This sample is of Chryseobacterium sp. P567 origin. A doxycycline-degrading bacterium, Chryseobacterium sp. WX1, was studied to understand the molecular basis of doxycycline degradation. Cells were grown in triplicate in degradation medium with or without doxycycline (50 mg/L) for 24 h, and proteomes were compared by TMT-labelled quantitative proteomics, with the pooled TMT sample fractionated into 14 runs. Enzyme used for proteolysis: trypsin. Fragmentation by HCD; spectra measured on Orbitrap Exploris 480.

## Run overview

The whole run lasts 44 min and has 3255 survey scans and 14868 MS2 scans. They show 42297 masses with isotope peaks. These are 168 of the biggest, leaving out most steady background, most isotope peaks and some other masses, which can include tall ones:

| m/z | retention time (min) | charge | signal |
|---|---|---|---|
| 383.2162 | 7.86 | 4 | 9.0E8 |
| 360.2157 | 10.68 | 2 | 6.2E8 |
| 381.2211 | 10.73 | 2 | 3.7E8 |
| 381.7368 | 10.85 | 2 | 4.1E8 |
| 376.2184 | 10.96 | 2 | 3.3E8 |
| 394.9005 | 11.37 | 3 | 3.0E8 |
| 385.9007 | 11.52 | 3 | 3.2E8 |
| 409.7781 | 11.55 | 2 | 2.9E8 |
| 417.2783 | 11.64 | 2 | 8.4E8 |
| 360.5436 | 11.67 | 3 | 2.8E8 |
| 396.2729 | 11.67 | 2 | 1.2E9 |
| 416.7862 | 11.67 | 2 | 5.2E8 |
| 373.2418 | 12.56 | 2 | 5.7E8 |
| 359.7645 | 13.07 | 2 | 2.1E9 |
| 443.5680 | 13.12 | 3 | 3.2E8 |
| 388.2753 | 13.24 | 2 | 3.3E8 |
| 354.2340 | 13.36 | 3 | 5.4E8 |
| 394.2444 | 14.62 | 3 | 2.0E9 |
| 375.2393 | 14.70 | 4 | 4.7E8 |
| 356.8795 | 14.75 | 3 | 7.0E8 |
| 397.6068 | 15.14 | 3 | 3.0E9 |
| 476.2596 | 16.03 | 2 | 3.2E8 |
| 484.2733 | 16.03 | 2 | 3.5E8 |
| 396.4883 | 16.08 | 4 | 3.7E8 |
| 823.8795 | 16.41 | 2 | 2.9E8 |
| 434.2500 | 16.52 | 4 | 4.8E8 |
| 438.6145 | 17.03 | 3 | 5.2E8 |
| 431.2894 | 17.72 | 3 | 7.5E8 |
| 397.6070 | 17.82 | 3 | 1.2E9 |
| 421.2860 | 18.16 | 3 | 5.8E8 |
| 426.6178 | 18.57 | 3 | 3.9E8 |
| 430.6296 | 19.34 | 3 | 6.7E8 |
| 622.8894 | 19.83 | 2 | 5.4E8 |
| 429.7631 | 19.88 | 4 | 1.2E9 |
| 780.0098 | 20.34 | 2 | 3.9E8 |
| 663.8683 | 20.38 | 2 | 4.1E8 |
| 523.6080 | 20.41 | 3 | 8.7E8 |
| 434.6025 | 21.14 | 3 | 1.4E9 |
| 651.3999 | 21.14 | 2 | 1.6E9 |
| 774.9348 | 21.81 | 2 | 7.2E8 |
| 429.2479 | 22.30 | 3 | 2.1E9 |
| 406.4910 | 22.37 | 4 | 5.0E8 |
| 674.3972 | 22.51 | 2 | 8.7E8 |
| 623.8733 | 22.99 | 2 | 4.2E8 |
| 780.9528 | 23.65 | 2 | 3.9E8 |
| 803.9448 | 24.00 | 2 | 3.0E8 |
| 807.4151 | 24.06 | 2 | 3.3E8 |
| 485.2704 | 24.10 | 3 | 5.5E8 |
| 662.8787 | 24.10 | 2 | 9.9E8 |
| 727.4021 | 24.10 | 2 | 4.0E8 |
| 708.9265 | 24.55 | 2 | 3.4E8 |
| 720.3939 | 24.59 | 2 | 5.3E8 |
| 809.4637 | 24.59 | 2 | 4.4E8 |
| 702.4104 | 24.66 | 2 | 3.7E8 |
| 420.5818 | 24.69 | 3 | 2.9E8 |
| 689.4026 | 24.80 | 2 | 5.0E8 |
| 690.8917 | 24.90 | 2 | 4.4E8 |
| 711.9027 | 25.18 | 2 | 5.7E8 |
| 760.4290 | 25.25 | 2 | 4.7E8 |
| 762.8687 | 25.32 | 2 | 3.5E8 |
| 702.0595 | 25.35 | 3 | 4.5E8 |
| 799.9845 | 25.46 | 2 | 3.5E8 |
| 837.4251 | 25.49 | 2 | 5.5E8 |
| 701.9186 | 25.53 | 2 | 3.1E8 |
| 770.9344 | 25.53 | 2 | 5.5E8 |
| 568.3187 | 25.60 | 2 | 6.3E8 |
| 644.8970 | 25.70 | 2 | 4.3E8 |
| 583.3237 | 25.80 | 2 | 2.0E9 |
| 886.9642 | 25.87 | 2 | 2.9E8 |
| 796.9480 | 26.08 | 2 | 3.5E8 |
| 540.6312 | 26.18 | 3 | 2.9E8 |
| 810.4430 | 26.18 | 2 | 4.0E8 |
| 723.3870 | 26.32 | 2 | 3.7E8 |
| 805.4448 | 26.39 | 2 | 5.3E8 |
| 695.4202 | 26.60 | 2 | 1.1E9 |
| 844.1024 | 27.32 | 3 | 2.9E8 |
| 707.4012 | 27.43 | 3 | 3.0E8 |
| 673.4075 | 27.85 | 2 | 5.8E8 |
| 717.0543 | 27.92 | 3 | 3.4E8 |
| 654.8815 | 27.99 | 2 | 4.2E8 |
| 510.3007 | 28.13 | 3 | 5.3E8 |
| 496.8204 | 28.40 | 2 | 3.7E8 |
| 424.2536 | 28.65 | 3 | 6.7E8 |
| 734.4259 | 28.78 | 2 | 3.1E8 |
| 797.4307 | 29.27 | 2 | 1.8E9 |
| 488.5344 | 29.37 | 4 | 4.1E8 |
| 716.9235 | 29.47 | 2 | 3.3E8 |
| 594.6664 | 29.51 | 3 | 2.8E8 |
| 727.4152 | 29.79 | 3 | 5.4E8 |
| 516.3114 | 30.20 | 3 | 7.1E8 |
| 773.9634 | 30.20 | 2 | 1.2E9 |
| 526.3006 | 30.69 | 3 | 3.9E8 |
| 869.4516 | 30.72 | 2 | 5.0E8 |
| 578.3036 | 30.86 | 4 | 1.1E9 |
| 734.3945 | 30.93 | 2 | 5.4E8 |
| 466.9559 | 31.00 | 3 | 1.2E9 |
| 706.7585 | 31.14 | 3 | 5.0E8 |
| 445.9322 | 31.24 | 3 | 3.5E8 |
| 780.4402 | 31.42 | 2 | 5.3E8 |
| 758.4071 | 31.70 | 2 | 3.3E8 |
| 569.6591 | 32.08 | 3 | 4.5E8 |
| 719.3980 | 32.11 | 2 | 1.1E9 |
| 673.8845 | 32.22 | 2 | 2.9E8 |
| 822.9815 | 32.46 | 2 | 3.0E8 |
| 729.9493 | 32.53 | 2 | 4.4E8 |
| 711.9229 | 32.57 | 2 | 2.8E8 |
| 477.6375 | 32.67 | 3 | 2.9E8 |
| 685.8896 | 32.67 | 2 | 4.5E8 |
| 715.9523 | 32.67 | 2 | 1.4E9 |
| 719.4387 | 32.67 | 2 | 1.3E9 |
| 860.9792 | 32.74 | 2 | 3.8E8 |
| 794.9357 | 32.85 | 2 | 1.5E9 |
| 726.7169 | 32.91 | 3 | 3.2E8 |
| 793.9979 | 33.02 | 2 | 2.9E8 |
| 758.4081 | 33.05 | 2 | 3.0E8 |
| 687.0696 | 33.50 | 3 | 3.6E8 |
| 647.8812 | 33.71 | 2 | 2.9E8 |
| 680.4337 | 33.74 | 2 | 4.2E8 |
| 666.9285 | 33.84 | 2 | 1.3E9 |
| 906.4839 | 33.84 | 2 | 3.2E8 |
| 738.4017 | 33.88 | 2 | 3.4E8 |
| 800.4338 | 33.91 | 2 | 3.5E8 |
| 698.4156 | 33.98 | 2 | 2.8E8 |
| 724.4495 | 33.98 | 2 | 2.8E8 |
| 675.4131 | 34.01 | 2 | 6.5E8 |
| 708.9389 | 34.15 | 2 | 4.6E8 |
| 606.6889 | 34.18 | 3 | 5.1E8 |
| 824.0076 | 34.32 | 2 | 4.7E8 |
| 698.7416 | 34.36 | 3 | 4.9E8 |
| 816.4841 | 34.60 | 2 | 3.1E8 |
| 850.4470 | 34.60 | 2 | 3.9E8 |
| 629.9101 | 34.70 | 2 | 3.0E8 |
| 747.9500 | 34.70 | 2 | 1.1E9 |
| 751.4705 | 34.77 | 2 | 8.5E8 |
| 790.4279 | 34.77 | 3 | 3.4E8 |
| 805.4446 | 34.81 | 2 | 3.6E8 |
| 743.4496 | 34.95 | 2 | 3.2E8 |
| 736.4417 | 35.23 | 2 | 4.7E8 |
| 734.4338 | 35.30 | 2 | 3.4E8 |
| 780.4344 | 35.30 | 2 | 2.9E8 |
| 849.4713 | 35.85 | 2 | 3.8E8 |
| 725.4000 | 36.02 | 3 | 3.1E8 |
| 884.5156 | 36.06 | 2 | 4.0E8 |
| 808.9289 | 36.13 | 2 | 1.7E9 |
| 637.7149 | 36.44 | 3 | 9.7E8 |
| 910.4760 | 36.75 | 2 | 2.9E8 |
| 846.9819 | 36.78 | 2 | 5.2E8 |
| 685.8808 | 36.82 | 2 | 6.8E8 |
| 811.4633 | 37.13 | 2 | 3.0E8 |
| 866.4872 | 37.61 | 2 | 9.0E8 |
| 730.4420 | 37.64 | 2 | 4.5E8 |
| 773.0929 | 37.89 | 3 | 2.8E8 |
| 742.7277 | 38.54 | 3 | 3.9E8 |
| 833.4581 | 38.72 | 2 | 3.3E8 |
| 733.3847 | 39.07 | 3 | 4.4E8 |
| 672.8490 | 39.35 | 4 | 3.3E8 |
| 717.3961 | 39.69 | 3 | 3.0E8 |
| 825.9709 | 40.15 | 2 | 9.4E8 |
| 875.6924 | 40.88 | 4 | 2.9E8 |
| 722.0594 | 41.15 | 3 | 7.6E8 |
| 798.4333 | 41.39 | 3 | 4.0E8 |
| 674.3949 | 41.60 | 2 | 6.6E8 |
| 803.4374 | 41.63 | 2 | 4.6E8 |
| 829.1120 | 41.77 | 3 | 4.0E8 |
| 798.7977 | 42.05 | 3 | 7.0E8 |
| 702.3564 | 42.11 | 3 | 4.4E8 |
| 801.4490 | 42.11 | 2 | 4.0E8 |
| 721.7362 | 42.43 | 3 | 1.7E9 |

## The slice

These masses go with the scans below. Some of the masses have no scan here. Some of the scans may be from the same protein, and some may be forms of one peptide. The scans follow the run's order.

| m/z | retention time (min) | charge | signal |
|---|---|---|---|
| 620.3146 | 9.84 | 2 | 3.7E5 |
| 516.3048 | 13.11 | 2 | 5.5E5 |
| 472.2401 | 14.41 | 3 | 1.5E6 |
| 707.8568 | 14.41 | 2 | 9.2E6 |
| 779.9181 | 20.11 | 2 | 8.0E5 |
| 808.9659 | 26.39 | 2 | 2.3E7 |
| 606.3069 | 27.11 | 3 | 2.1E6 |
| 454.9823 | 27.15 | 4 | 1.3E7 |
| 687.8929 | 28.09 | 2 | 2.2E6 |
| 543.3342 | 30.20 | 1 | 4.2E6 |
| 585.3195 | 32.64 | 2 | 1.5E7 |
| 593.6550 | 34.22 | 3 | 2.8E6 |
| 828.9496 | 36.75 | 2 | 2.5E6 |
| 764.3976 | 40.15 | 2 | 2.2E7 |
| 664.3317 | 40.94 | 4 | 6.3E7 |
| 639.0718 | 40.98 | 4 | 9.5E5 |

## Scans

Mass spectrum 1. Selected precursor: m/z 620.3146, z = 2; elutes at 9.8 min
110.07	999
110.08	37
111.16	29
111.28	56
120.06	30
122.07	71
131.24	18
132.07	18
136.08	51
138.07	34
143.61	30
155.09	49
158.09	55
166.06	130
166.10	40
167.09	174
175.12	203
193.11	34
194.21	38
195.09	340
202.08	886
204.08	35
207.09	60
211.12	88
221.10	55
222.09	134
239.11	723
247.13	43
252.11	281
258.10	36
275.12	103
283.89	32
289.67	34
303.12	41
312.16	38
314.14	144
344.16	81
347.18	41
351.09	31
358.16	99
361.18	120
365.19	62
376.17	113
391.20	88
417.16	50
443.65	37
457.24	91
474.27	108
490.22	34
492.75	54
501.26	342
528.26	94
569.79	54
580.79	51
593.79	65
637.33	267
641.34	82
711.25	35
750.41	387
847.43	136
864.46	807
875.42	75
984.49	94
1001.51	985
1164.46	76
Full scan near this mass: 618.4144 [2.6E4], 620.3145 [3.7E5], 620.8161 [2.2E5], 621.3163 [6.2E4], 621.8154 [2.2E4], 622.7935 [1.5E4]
Annotation: 110.07: imm(H), 136.08: imm(Y), 158.09: y1-NH3, 175.12: y1, 211.12: a2, 221.10: b2-H2O, 239.11: b2, 247.13: int(HH-CO), 252.11: int(HN), 275.12: int(HH), 344.16: y3-NH3, 358.16: b3-H2O, 361.18: y3, 365.19: int(HNL), 376.17: b3, 391.20: int(NLY), 457.24: y4-NH3, 474.27: y4, 490.22: b4, 492.75: y8-NH3++, 501.26: y8++, 528.26: int(HNLY), 569.79: y9++, 637.33: y5, 750.41: y6, 847.43: y7-NH3, 864.46: y7, 984.49: y8-NH3, 1001.51: y8
Top candidate: THHNLYIGER
Assignment confidence: 99%
Runners-up: n/a

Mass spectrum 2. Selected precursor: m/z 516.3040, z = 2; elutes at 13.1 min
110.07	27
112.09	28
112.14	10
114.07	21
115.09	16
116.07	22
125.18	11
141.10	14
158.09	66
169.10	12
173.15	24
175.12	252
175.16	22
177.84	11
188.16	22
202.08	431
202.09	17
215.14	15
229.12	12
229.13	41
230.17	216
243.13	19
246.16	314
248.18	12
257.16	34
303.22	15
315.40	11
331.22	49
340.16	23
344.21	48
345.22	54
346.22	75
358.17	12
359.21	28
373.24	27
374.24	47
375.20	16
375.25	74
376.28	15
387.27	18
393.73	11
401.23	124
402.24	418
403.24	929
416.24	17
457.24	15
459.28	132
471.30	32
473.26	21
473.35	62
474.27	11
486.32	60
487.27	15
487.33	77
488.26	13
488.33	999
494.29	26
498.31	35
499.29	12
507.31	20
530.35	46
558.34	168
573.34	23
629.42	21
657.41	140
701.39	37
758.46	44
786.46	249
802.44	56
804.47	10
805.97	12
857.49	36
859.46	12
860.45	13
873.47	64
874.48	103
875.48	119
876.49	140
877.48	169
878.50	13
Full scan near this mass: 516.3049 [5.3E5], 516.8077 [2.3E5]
Annotation: 112.09: imm(R-NH3), 158.09: y1-NH3, 175.12: y1, 229.13: y2-NH3, 230.17: cleaved tag, 246.16: y2, 303.22: a1, 331.22: b1, 358.17: y3-NH3, 375.20: y3, 457.24: y4-NH3, 459.28: b2, 474.27: y4, 507.31: precursor-H2O++, 530.35: a3, 558.34: b3, 573.34: y5, 629.42: a4, 657.41: b4, 701.39: y6, 758.46: a5, 786.46: b5, 857.49: b6
Top candidate: [+229.1629]-TQVVEAR
Assignment confidence: 99%
Runners-up: n/a

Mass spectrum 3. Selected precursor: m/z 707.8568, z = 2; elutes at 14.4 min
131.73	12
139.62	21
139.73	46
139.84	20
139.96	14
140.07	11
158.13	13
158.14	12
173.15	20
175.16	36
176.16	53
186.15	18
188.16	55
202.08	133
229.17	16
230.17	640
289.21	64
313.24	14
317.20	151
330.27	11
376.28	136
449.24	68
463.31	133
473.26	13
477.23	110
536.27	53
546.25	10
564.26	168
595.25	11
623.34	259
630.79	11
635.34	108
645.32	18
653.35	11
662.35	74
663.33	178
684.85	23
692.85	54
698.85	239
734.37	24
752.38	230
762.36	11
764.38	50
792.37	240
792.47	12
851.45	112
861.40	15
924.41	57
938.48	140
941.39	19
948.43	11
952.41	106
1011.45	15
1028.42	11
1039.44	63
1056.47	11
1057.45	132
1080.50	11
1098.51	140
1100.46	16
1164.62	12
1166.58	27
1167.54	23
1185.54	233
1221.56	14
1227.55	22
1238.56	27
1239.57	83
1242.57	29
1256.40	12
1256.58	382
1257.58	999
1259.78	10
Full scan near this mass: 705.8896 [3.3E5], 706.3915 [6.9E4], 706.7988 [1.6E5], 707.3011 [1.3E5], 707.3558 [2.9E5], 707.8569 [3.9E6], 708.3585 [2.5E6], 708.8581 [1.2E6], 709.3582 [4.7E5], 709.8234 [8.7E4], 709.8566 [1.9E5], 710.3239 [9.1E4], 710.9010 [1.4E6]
Annotation: 230.17: cleaved tag, 289.21: a1, 317.20: b1, 376.28: y1, 449.24: a2, 463.31: y2, 477.23: b2, 536.27: a3, 546.25: b3-H2O, 564.26: b3, 623.34: y3, 635.34: a4, 645.32: b4-H2O, 663.33: b4, 698.85: precursor-H2O++, 734.37: y4-H2O, 752.38: y4, 764.38: a5, 792.37: b5, 851.45: y5, 924.41: a6, 938.48: y6, 952.41: b6, 1011.45: a7, 1039.44: b7, 1080.50: y7-H2O, 1098.51: y7
Top candidate: [+229.1629]-SC[+57.0215]SVEC[+57.0215]SK[+229.1629]
Assignment confidence: 99%
Runners-up: n/a

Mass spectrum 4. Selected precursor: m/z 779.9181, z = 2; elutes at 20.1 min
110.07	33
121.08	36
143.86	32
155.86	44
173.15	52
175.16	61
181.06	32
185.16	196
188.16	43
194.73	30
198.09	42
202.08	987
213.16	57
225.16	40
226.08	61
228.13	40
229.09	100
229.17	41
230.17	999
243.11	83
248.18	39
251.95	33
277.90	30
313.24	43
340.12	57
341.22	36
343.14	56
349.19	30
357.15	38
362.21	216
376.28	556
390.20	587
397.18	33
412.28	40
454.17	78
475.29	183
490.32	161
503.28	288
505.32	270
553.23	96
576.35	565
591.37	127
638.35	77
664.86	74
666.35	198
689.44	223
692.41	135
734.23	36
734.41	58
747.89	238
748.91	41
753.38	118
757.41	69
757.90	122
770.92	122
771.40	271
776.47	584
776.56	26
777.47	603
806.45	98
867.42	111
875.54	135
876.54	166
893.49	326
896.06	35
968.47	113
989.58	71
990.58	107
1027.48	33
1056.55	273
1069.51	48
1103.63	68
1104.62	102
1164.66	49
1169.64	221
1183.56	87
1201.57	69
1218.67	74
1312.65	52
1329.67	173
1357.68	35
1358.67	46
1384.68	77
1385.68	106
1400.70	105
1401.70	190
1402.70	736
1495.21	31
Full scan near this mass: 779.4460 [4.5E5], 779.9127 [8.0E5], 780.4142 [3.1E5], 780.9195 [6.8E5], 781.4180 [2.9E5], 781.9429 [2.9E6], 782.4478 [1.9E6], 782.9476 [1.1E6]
Annotation: 230.17: cleaved tag, 362.21: a1, 376.28: y1, 390.20: b1, 475.29: a2, 490.32: y2, 503.28: b2, 591.37: y3, 638.35: a3, 666.35: b3, 692.41: y4, 753.38: b4, 770.92: precursor-H2O++, 771.40: precursor-NH3++, 806.45: y5, 867.42: b5, 893.49: y6, 968.47: b6, 1056.55: y7, 1069.51: b7, 1169.64: y8, 1183.56: b8
Top candidate: [+229.1629]-C[+57.0215]IYSNTTNK[+229.1629]
Assignment confidence: 99%
Runners-up: n/a

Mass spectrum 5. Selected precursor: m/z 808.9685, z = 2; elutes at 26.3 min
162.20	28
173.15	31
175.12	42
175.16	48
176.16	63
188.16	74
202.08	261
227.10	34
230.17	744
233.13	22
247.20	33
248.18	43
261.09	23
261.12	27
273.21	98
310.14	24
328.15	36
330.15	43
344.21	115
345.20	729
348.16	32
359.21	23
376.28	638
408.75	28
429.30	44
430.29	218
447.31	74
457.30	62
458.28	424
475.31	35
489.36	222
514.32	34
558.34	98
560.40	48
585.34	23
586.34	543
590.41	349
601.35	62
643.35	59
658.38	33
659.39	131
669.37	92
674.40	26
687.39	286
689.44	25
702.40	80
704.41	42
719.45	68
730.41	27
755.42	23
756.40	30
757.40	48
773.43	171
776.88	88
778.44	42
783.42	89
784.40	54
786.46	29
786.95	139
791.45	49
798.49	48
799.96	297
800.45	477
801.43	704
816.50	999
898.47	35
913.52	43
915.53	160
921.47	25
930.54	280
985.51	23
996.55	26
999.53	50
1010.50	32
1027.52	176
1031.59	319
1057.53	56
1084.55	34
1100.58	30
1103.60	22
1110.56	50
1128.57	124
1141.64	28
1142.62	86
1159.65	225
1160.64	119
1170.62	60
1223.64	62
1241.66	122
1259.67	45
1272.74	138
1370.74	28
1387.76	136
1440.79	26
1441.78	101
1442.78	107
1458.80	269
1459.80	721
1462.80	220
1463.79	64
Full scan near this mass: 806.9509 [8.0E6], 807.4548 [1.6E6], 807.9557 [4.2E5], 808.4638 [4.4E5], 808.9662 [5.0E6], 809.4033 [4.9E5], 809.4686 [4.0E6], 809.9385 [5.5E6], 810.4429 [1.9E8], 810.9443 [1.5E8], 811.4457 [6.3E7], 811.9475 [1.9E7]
Annotation: 227.10: int(PE), 230.17: cleaved tag, 310.14: int(PET-H2O), 328.15: int(PET), 345.20: b1, 376.28: y1, 408.75: y5++, 430.29: a2, 458.28: b2, 489.36: y2, 558.34: a3, 586.34: b3, 590.41: y3, 659.39: a4, 669.37: b4-H2O, 687.39: b4, 719.45: y4, 773.43: a5, 783.42: b5-H2O, 784.40: b5-NH3, 798.49: y5-H2O, 799.96: precursor-H2O++, 800.45: precursor-NH3++, 801.43: b5, 816.50: y5, 898.47: b6, 913.52: y6-NH3, 930.54: y6, 999.53: a7, 1010.50: b7-NH3, 1027.52: b7, 1031.59: y7, 1100.58: a8, 1110.56: b8-H2O, 1128.57: b8, 1141.64: y8-H2O, 1142.62: y8-NH3, 1159.65: y8, 1223.64: b9-H2O, 1241.66: b9, 1272.74: y9
Top candidate: [+229.1629]-DIQTNPETLK[+229.1629]
Assignment confidence: 99%
Runners-up: n/a

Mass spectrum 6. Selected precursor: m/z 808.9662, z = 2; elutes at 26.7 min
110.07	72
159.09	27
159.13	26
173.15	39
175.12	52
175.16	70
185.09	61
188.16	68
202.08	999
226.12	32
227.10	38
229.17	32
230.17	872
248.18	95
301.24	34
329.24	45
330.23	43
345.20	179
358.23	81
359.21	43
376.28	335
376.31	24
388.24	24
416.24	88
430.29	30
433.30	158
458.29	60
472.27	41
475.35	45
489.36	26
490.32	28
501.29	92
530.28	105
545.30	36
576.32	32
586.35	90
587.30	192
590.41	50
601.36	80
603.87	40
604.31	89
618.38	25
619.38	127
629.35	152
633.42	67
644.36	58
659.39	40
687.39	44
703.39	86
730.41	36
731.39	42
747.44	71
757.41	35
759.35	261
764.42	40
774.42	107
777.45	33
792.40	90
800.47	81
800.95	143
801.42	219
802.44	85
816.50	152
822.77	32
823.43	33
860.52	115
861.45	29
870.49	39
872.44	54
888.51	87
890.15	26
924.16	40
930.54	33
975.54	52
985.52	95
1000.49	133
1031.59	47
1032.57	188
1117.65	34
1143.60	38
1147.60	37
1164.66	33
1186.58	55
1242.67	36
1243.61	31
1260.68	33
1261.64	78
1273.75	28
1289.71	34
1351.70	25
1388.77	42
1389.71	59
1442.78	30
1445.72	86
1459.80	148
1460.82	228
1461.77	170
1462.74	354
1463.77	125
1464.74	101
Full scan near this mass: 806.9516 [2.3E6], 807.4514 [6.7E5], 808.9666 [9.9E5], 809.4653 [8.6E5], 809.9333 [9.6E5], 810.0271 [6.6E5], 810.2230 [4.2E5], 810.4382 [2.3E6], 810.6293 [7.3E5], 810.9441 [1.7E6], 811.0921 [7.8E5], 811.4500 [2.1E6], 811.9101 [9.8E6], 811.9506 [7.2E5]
The same precursor as scan 5 and at about the same time. The peaks in common include that scan's b4, b5, y1, y2, y3, y5, y6 and y7.
Annotation: 230.17: cleaved tag, 345.20: b1, 376.28: y1, 430.29: a2, 458.29: b2, 489.36: y2, 586.35: b3, 590.41: y3, 659.39: a4, 687.39: b4, 800.47: precursor-NH3++, 801.42: b5, 816.50: y5, 930.54: y6, 1031.59: y7
Top candidate: [+229.1629]-DIQTNPETLK[+229.1629]
Assignment confidence: 90%
Runners-up: n/a

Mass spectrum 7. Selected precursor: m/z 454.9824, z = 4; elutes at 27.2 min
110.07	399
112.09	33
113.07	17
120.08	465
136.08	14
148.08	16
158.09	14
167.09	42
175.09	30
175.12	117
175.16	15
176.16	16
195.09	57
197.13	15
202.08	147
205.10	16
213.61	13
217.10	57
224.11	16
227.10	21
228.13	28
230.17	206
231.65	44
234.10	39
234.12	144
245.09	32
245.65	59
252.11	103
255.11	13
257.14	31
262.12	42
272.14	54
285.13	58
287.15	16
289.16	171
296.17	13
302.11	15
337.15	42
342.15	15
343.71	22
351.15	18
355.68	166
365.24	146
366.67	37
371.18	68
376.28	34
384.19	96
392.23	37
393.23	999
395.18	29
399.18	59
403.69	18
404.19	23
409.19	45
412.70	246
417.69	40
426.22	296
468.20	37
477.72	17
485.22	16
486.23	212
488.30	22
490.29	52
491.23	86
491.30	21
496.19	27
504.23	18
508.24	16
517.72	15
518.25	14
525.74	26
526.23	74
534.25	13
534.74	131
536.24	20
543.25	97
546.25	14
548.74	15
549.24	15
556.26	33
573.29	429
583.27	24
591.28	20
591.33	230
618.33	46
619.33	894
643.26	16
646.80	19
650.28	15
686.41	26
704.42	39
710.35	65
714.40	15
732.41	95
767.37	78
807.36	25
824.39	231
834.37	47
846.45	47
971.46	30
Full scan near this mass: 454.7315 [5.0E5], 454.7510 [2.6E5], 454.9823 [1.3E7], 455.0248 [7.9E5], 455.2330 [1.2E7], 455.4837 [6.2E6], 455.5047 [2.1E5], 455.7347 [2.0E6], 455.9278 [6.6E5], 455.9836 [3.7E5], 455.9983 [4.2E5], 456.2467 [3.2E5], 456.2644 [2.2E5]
Annotation: 110.07: imm(H), 112.09: imm(R-NH3), 120.08: imm(F), 136.08: imm(Y), 158.09: y1-NH3, 167.09: int(GH-CO), 175.12: y1, 195.09: int(GH), 205.10: int(FG), 213.61: y3++, 224.11: int(HN-CO), 227.10: int(PE), 228.13: int(IN), 230.17: cleaved tag, 234.12: int(NF-CO), 252.11: int(HN), 257.14: int(HF-CO), 262.12: int(NF), 272.14: y2-NH3, 285.13: int(HF), 287.15: y4++, 289.16: y2, 342.15: int(GHF), 355.68: y5++, 365.24: a1, 384.19: y6++, 393.23: b1, 399.18: int(FHN), 404.19: y7-NH3++, 409.19: y3-NH3, 412.70: y7++, 426.22: y3, 477.72: y8-NH3++, 486.23: y8++, 490.29: b2, 534.74: y9-NH3++, 536.24: int(HFHN), 543.25: y9++, 556.26: y4-NH3, 573.29: y4, 591.28: y10-NH3++, 591.33: a3, 619.33: b3, 704.42: a4, 710.35: y5, 714.40: b4-H2O, 732.41: b4, 767.37: y6, 807.36: y7-NH3, 824.39: y7, 846.45: b5, 971.46: y8
Top candidate: [+229.1629]-YPEINFGGHFHNR
Assignment confidence: 99%
Runners-up: n/a

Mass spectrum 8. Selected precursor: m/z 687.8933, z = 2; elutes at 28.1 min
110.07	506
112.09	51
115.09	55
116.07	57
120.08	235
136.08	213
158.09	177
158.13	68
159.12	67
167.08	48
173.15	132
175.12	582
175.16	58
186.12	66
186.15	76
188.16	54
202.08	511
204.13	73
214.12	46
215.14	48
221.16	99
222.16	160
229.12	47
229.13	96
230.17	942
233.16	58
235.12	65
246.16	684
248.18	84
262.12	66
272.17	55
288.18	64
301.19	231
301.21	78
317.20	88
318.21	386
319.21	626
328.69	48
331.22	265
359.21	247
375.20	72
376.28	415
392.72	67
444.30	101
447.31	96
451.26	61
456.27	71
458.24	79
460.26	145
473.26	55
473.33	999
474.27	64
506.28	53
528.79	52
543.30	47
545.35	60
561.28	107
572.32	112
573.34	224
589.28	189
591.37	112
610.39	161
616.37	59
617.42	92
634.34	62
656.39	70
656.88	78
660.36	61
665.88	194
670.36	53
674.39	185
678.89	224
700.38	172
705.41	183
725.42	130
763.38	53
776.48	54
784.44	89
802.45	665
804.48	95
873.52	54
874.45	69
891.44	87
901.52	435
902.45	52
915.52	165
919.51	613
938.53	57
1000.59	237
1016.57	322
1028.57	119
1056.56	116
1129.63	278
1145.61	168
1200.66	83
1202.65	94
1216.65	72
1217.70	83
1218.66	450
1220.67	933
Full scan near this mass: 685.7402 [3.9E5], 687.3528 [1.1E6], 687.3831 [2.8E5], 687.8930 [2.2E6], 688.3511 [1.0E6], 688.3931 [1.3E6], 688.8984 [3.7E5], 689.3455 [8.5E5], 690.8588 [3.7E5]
Against scan 2, the neutral mass is about 343.18 Da heavier. Shared peaks include that scan's y1, y2, y3 and y4. Moved by the same mass: scan 2's b1 to 674.39 (b4 here), b2 to 802.45 (b5 here), b3 to 901.52 (b6 here), b4 to 1000.59 (b7 here), b5 to 1129.63 (b8 here).
Annotation: 112.09: imm(R-NH3), 158.09: y1-NH3, 175.12: y1, 229.13: y2-NH3, 230.17: cleaved tag, 246.16: y2, 331.22: a1, 359.21: b1, 375.20: y3, 460.26: b2, 474.27: y4, 545.35: a3, 573.34: b3, 656.39: b4-H2O, 674.39: b4, 678.89: precursor-H2O++, 784.44: b5-H2O, 802.45: b5, 873.52: a6, 901.52: b6, 915.52: y8, 1000.59: b7, 1016.57: y9, 1129.63: b8, 1200.66: b9
Top candidate: [+229.1629]-ETLTQVVEAR
Assignment confidence: 99%
Runners-up: n/a

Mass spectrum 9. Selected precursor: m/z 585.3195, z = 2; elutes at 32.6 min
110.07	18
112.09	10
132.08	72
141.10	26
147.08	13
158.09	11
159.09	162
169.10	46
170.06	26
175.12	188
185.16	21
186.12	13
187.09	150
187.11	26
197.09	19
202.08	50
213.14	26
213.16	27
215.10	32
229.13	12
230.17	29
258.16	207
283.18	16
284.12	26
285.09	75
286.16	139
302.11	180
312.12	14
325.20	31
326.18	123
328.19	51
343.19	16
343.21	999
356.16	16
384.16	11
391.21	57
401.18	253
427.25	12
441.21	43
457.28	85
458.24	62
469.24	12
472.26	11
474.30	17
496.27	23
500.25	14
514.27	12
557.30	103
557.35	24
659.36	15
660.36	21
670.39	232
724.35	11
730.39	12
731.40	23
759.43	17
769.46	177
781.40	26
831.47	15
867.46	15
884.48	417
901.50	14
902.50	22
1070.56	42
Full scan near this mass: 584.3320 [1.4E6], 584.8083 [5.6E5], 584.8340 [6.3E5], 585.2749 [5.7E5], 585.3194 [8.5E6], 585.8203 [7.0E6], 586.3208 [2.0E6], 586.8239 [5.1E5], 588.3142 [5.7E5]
Annotation: 112.09: imm(R-NH3), 141.10: int(PA-CO), 158.09: y1-NH3, 159.09: imm(W), 169.10: int(PA), 175.12: y1, 185.16: int(VL-CO), 187.11: int(DV-CO), 213.16: int(VL), 215.10: int(DV), 229.13: y2-NH3, 258.16: a2, 284.12: int(DPA), 286.16: b2, 302.11: int(WD), 325.20: y3-H2O, 326.18: y3-NH3, 328.19: int(DVL), 343.21: y3, 401.18: b3, 427.25: int(DVLV), 441.21: y4-NH3, 458.24: y4, 472.26: a4, 500.25: b4, 514.27: int(WDVL), 557.30: y5, 670.39: y6, 769.46: y7, 867.46: y8-NH3, 884.48: y8, 1070.56: y9
Top candidate: VWDVLVDPAR
Assignment confidence: 99%
Runners-up: n/a

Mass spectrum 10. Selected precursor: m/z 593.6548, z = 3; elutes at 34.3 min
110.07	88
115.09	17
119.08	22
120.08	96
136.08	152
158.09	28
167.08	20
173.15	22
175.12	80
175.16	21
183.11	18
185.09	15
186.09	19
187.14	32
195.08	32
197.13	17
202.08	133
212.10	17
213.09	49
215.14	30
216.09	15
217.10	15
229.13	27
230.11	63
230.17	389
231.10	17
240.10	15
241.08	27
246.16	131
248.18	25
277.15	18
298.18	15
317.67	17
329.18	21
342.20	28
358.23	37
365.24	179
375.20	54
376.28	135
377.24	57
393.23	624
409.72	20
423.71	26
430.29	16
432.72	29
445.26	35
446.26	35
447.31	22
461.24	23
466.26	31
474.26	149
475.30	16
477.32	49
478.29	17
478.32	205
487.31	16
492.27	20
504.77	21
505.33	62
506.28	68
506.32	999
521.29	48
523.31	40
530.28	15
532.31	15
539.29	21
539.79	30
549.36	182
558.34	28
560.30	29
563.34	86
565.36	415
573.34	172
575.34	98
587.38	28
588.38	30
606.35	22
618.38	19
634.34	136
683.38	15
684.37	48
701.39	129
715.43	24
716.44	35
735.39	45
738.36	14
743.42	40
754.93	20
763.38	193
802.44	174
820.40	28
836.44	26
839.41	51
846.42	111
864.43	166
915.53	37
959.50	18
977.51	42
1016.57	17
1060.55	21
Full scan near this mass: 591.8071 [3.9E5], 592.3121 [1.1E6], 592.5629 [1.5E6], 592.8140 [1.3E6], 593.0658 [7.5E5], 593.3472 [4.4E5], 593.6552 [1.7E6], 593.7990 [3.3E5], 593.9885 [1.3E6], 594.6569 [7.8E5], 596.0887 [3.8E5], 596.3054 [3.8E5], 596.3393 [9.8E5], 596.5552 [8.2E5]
Relative to scan 8, the neutral mass is about 404.17 Da heavier. Recurring here: scan 8's y1, y2, y3, y4, y8 and y9. Shifted by that mass: scan 8's b1 to 763.38 (b4 here), b2 to 864.43 (b5 here), b3 to 977.51 (b6 here).
Annotation: 120.08: imm(F), 158.09: y1-NH3, 175.12: y1, 229.13: y2-NH3, 230.17: cleaved tag, 246.16: y2, 329.18: int(TQV), 342.20: y6-H2O++, 375.20: y3, 377.24: b1, 474.26: y4, 478.29: a2, 506.28: b2, 573.34: y5, 606.35: a3, 634.34: b3, 683.38: y6-H2O, 684.37: y6-NH3, 701.39: y6, 735.39: a4, 763.38: b4, 802.44: y7, 836.44: a5, 846.42: b5-H2O, 864.43: b5, 915.53: y8, 959.50: b6-H2O, 977.51: b6, 1016.57: y9, 1060.55: b7-H2O
Top candidate: [+229.1629]-FEQETLTQVVEAR
Assignment confidence: 99%
Runners-up: n/a

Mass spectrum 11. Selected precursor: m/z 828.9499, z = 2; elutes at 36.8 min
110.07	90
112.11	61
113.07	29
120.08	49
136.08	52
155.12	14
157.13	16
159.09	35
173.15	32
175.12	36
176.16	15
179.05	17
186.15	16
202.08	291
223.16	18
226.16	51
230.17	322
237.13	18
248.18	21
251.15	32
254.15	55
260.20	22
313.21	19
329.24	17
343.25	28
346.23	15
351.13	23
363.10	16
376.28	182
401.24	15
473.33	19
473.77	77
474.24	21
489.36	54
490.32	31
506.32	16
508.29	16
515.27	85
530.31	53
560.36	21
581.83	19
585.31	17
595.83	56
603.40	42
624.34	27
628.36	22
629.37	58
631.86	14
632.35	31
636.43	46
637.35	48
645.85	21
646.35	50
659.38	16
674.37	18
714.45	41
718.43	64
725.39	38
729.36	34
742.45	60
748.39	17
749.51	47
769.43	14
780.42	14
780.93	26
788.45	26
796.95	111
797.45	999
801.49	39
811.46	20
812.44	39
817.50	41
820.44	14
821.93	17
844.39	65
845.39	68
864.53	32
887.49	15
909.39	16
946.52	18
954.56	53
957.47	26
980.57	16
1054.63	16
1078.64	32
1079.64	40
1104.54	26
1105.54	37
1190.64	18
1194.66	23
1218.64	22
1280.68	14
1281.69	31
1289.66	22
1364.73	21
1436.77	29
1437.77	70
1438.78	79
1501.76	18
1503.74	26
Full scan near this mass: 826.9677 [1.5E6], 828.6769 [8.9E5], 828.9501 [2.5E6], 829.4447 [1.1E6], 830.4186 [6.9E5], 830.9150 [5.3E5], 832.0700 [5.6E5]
Annotation: 120.08: imm(F), 230.17: cleaved tag, 376.28: y1, 489.36: y2, 515.27: b3-CH4SO, 636.43: y3, 729.36: b5-CH4SO, 749.51: y4, 796.95: precursor-CH4SO++, 844.39: b6-CH4SO, 845.39: b6-CH4SO iso1, 864.53: y5, 957.47: b7-CH4SO, 1078.64: y7, 1079.64: y7 iso1, 1104.54: b8-CH4SO, 1280.68: y9
Top candidate: [+229.1629]-M[+15.9949]SDVDDIFLK[+229.1629]
Assignment confidence: 90%
Runners-up: n/a

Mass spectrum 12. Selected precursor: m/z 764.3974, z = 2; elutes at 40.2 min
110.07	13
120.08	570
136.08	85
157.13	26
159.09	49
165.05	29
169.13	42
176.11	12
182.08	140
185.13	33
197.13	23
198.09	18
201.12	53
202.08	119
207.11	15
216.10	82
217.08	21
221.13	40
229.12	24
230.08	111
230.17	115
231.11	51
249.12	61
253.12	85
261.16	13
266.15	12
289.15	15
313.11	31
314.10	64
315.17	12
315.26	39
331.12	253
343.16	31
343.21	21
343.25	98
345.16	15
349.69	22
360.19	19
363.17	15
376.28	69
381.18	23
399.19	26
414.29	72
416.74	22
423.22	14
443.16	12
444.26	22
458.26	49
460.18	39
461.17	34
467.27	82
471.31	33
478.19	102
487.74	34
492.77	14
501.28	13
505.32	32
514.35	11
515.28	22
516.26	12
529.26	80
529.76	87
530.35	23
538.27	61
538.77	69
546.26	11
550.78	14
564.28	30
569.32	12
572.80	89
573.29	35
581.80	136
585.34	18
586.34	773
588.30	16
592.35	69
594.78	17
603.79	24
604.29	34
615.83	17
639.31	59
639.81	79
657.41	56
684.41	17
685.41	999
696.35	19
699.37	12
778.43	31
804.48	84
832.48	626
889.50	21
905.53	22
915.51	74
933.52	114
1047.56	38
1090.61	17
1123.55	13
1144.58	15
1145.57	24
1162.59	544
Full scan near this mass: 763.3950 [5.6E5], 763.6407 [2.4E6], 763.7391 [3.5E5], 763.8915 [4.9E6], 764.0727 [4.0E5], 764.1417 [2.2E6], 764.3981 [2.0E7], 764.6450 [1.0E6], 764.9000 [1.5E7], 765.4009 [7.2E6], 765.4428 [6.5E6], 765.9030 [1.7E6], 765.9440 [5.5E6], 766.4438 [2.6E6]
Annotation: 120.08: imm(F), 136.08: imm(Y), 157.13: int(IA-CO), 182.08: y1, 185.13: int(IA), 198.09: int(TN-H2O), 201.12: int(DI-CO), 216.10: int(TN), 221.13: int(FT-CO), 229.12: int(DI), 230.08: int(ND), 230.17: cleaved tag, 231.11: int(FT-H2O), 249.12: int(FT), 253.12: y2, 313.11: int(TND-H2O), 315.26: a1, 331.12: int(TND), 343.16: int(NDI), 343.25: b1, 345.16: int(FTN-H2O), 363.17: int(FTN), 414.29: b2, 471.31: b3, 478.19: int(FTND), 586.34: b4, 657.41: a5, 685.41: b5, 804.48: a6, 832.48: b6, 905.53: a7, 915.51: b7-H2O, 933.52: b7, 1047.56: b8, 1144.58: b9-H2O, 1145.57: b9-NH3, 1162.59: b9
Top candidate: [+229.1629]-IAGDVFTNDIAY
Assignment confidence: 99%
Runners-up: n/a

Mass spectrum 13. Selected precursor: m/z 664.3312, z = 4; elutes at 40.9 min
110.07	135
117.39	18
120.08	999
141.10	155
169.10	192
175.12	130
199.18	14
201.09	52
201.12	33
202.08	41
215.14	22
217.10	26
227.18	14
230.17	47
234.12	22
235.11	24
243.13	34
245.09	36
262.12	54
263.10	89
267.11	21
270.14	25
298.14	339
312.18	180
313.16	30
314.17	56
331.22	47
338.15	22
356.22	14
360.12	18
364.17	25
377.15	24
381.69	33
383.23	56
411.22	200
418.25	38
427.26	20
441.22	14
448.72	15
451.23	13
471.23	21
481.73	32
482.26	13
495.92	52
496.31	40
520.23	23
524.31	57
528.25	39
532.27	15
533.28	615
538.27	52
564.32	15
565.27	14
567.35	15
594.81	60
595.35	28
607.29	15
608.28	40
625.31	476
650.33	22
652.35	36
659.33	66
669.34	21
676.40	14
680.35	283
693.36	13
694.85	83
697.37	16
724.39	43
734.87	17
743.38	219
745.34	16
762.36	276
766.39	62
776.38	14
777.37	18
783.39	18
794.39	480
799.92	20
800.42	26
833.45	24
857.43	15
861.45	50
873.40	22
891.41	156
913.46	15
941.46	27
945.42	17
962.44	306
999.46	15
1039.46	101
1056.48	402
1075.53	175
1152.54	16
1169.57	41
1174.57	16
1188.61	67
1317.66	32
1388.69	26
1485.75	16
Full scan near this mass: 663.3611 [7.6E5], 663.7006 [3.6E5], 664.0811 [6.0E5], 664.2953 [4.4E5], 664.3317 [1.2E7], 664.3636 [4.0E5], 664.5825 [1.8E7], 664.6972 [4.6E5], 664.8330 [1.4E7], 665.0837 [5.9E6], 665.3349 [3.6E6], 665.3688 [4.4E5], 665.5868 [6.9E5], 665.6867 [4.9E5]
Annotation: 110.07: imm(H), 120.08: imm(F), 141.10: int(PA-CO), 169.10: int(PA), 175.12: y1, 199.18: int(LL-CO), 201.09: int(AE), 215.14: int(EL-CO), 227.18: int(LL), 230.17: cleaved tag, 234.12: int(FN-CO), 235.11: int(DF-CO), 243.13: int(EL), 262.12: int(FN), 263.10: int(DF), 267.11: int(EH), 298.14: int(PAE), 312.18: y2, 313.16: y5++, 314.17: int(AEL), 331.22: b1, 338.15: int(AEH), 356.22: int(ELL), 377.15: int(DFN), 381.69: y6++, 411.22: int(LPAE), 418.25: b2, 427.26: int(AELL), 441.22: y3, 451.23: int(LAEH), 481.73: y8++, 495.92: y13+++, 524.31: int(PAELL), 528.25: y4, 533.28: b3, 538.27: y9++, 594.81: y10++, 595.35: int(PAELLA), 607.29: y5-H2O, 608.28: y5-NH3, 625.31: y5, 650.33: y11-H2O++, 652.35: a4, 659.33: y11++, 680.35: b4, 694.85: y12++, 743.38: y13++, 745.34: y6-NH3, 762.36: y6, 766.39: a5, 776.38: b5-H2O, 777.37: b5-NH3, 794.39: b5, 799.92: y14++, 800.42: y14++ iso1, 857.43: y15++, 873.40: y7-H2O, 891.41: y7, 913.46: a6, 941.46: b6, 945.42: y8-NH3, 962.44: y8, 1039.46: b7-NH3, 1056.48: b7, 1075.53: y9, 1152.54: b8-NH3, 1169.57: b8, 1188.61: y10, 1317.66: y11, 1388.69: y12, 1485.75: y13
Top candidate: [+229.1629]-TSDFNFDLPAELLAEHPSEHR
Assignment confidence: 99%
Runners-up: n/a

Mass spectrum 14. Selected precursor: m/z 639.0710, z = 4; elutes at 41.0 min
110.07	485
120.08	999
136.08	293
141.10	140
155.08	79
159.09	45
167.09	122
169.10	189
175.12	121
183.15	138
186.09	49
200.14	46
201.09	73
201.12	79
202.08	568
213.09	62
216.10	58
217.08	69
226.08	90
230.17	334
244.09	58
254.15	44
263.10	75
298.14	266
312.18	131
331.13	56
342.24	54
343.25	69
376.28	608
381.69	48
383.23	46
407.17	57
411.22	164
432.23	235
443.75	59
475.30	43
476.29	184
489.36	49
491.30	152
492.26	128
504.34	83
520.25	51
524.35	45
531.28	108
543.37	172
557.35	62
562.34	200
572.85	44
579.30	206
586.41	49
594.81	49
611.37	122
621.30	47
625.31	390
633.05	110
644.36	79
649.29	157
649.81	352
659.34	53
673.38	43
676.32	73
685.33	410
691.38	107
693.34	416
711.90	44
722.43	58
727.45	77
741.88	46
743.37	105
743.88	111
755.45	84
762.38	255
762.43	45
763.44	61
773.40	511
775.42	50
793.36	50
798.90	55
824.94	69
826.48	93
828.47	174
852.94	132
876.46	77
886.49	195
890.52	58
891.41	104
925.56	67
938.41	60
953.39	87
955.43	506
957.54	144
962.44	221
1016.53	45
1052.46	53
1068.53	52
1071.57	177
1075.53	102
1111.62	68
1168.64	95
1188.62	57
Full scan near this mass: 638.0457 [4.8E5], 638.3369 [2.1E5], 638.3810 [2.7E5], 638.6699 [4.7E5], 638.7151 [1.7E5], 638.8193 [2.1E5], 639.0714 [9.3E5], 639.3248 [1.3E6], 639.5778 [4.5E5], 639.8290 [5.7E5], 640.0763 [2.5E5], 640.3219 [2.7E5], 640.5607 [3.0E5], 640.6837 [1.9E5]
Relative to scan 13, this peptide measures about 101.04 Da lighter. Shared peaks include scan 13's y6++, y7, y8, y9, y10, y10++, y11++ and y13++. Moved by the same mass: that scan's b3 to 432.23 (b2 here), b4 to 579.30 (b3 here), b5 to 693.34 (b4 here), b7 to 955.43 (b6 here), b8 to 1068.53 (b7 here).
Annotation: 110.07: imm(H), 120.08: imm(F), 175.12: y1, 230.17: cleaved tag, 298.14: int(PAE), 312.18: y2, 381.69: y6++, 411.22: int(LPAE), 432.23: b2, 579.30: b3, 594.81: y10++, 625.31: y5, 659.34: y11++, 676.32: b4-NH3, 693.34: b4, 743.37: y13++, 743.88: y13++ iso1, 891.41: y7, 938.41: b6-NH3, 955.43: b6, 962.44: y8, 1068.53: b7, 1075.53: y9, 1188.62: y10
Top candidate: [+229.1629]-SDFNFDLPAELLAEHPSEHR
Assignment confidence: 99%
Runners-up: n/a

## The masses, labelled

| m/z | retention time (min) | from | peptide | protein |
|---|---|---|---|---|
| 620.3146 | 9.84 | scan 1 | THHNLYIGER | mreB |
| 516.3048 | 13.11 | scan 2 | [+229.1629]-TQVVEAR | LemA family protein (A0A411DPE2) |
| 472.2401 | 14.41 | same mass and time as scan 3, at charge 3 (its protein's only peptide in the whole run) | [+229.1629]-SC[+57.0215]SVEC[+57.0215]SK[+229.1629] | SDR family oxidoreductase (A0A411DR46) (rests on one peptide) |
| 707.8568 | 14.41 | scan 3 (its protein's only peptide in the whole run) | [+229.1629]-SC[+57.0215]SVEC[+57.0215]SK[+229.1629] | SDR family oxidoreductase (A0A411DR46) (rests on one peptide) |
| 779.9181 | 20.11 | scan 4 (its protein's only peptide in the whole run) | [+229.1629]-C[+57.0215]IYSNTTNK[+229.1629] | T9SS type A sorting domain-containing protein (A0A411DHQ3) (rests on one peptide) |
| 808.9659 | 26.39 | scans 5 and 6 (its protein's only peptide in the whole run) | [+229.1629]-DIQTNPETLK[+229.1629] | ABC transporter ATP-binding protein (A0A411DPC7) (rests on one peptide) |
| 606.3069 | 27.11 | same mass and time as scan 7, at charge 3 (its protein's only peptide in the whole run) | [+229.1629]-YPEINFGGHFHNR | Hydroxymethylglutaryl-CoA lyase (A0A1Z3W6E8) (rests on one peptide) |
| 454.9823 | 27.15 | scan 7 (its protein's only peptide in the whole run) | [+229.1629]-YPEINFGGHFHNR | Hydroxymethylglutaryl-CoA lyase (A0A1Z3W6E8) (rests on one peptide) |
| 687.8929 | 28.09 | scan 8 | [+229.1629]-ETLTQVVEAR | LemA family protein (A0A411DPE2) |
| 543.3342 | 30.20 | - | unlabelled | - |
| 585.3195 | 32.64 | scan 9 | VWDVLVDPAR | queA |
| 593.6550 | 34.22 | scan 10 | [+229.1629]-FEQETLTQVVEAR | LemA family protein (A0A411DPE2) |
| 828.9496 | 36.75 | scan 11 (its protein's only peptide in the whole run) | [+229.1629]-M[+15.9949]SDVDDIFLK[+229.1629] | N-acetyltransferase (A0A411DNB3) (rests on one peptide) |
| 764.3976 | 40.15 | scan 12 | [+229.1629]-IAGDVFTNDIAY | mreB |
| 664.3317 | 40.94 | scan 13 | [+229.1629]-TSDFNFDLPAELLAEHPSEHR | queA |
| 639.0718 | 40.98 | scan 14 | [+229.1629]-SDFNFDLPAELLAEHPSEHR | queA |

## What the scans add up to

- Scans 1 and 12: 2 peptides of Cell shape-determining protein MreB (mreB, A0A1Z3W6U4, Chryseobacterium indologenes). These scans cover residues 184-195 and 199-208 of its 341 residues.
- Scans 2, 8 and 10: 3 peptides of LemA family protein (EU348_13980, A0A411DPE2, Chryseobacterium indologenes). These scans cover residues 72-84 of its 201 residues.
- Scans 9, 13 and 14: 3 peptides of S-adenosylmethionine:tRNA ribosyltransferase-isomerase (queA, A0A1Z3W2J3, Chryseobacterium indologenes). These scans cover residues 3-23 and 93-102 of its 349 residues.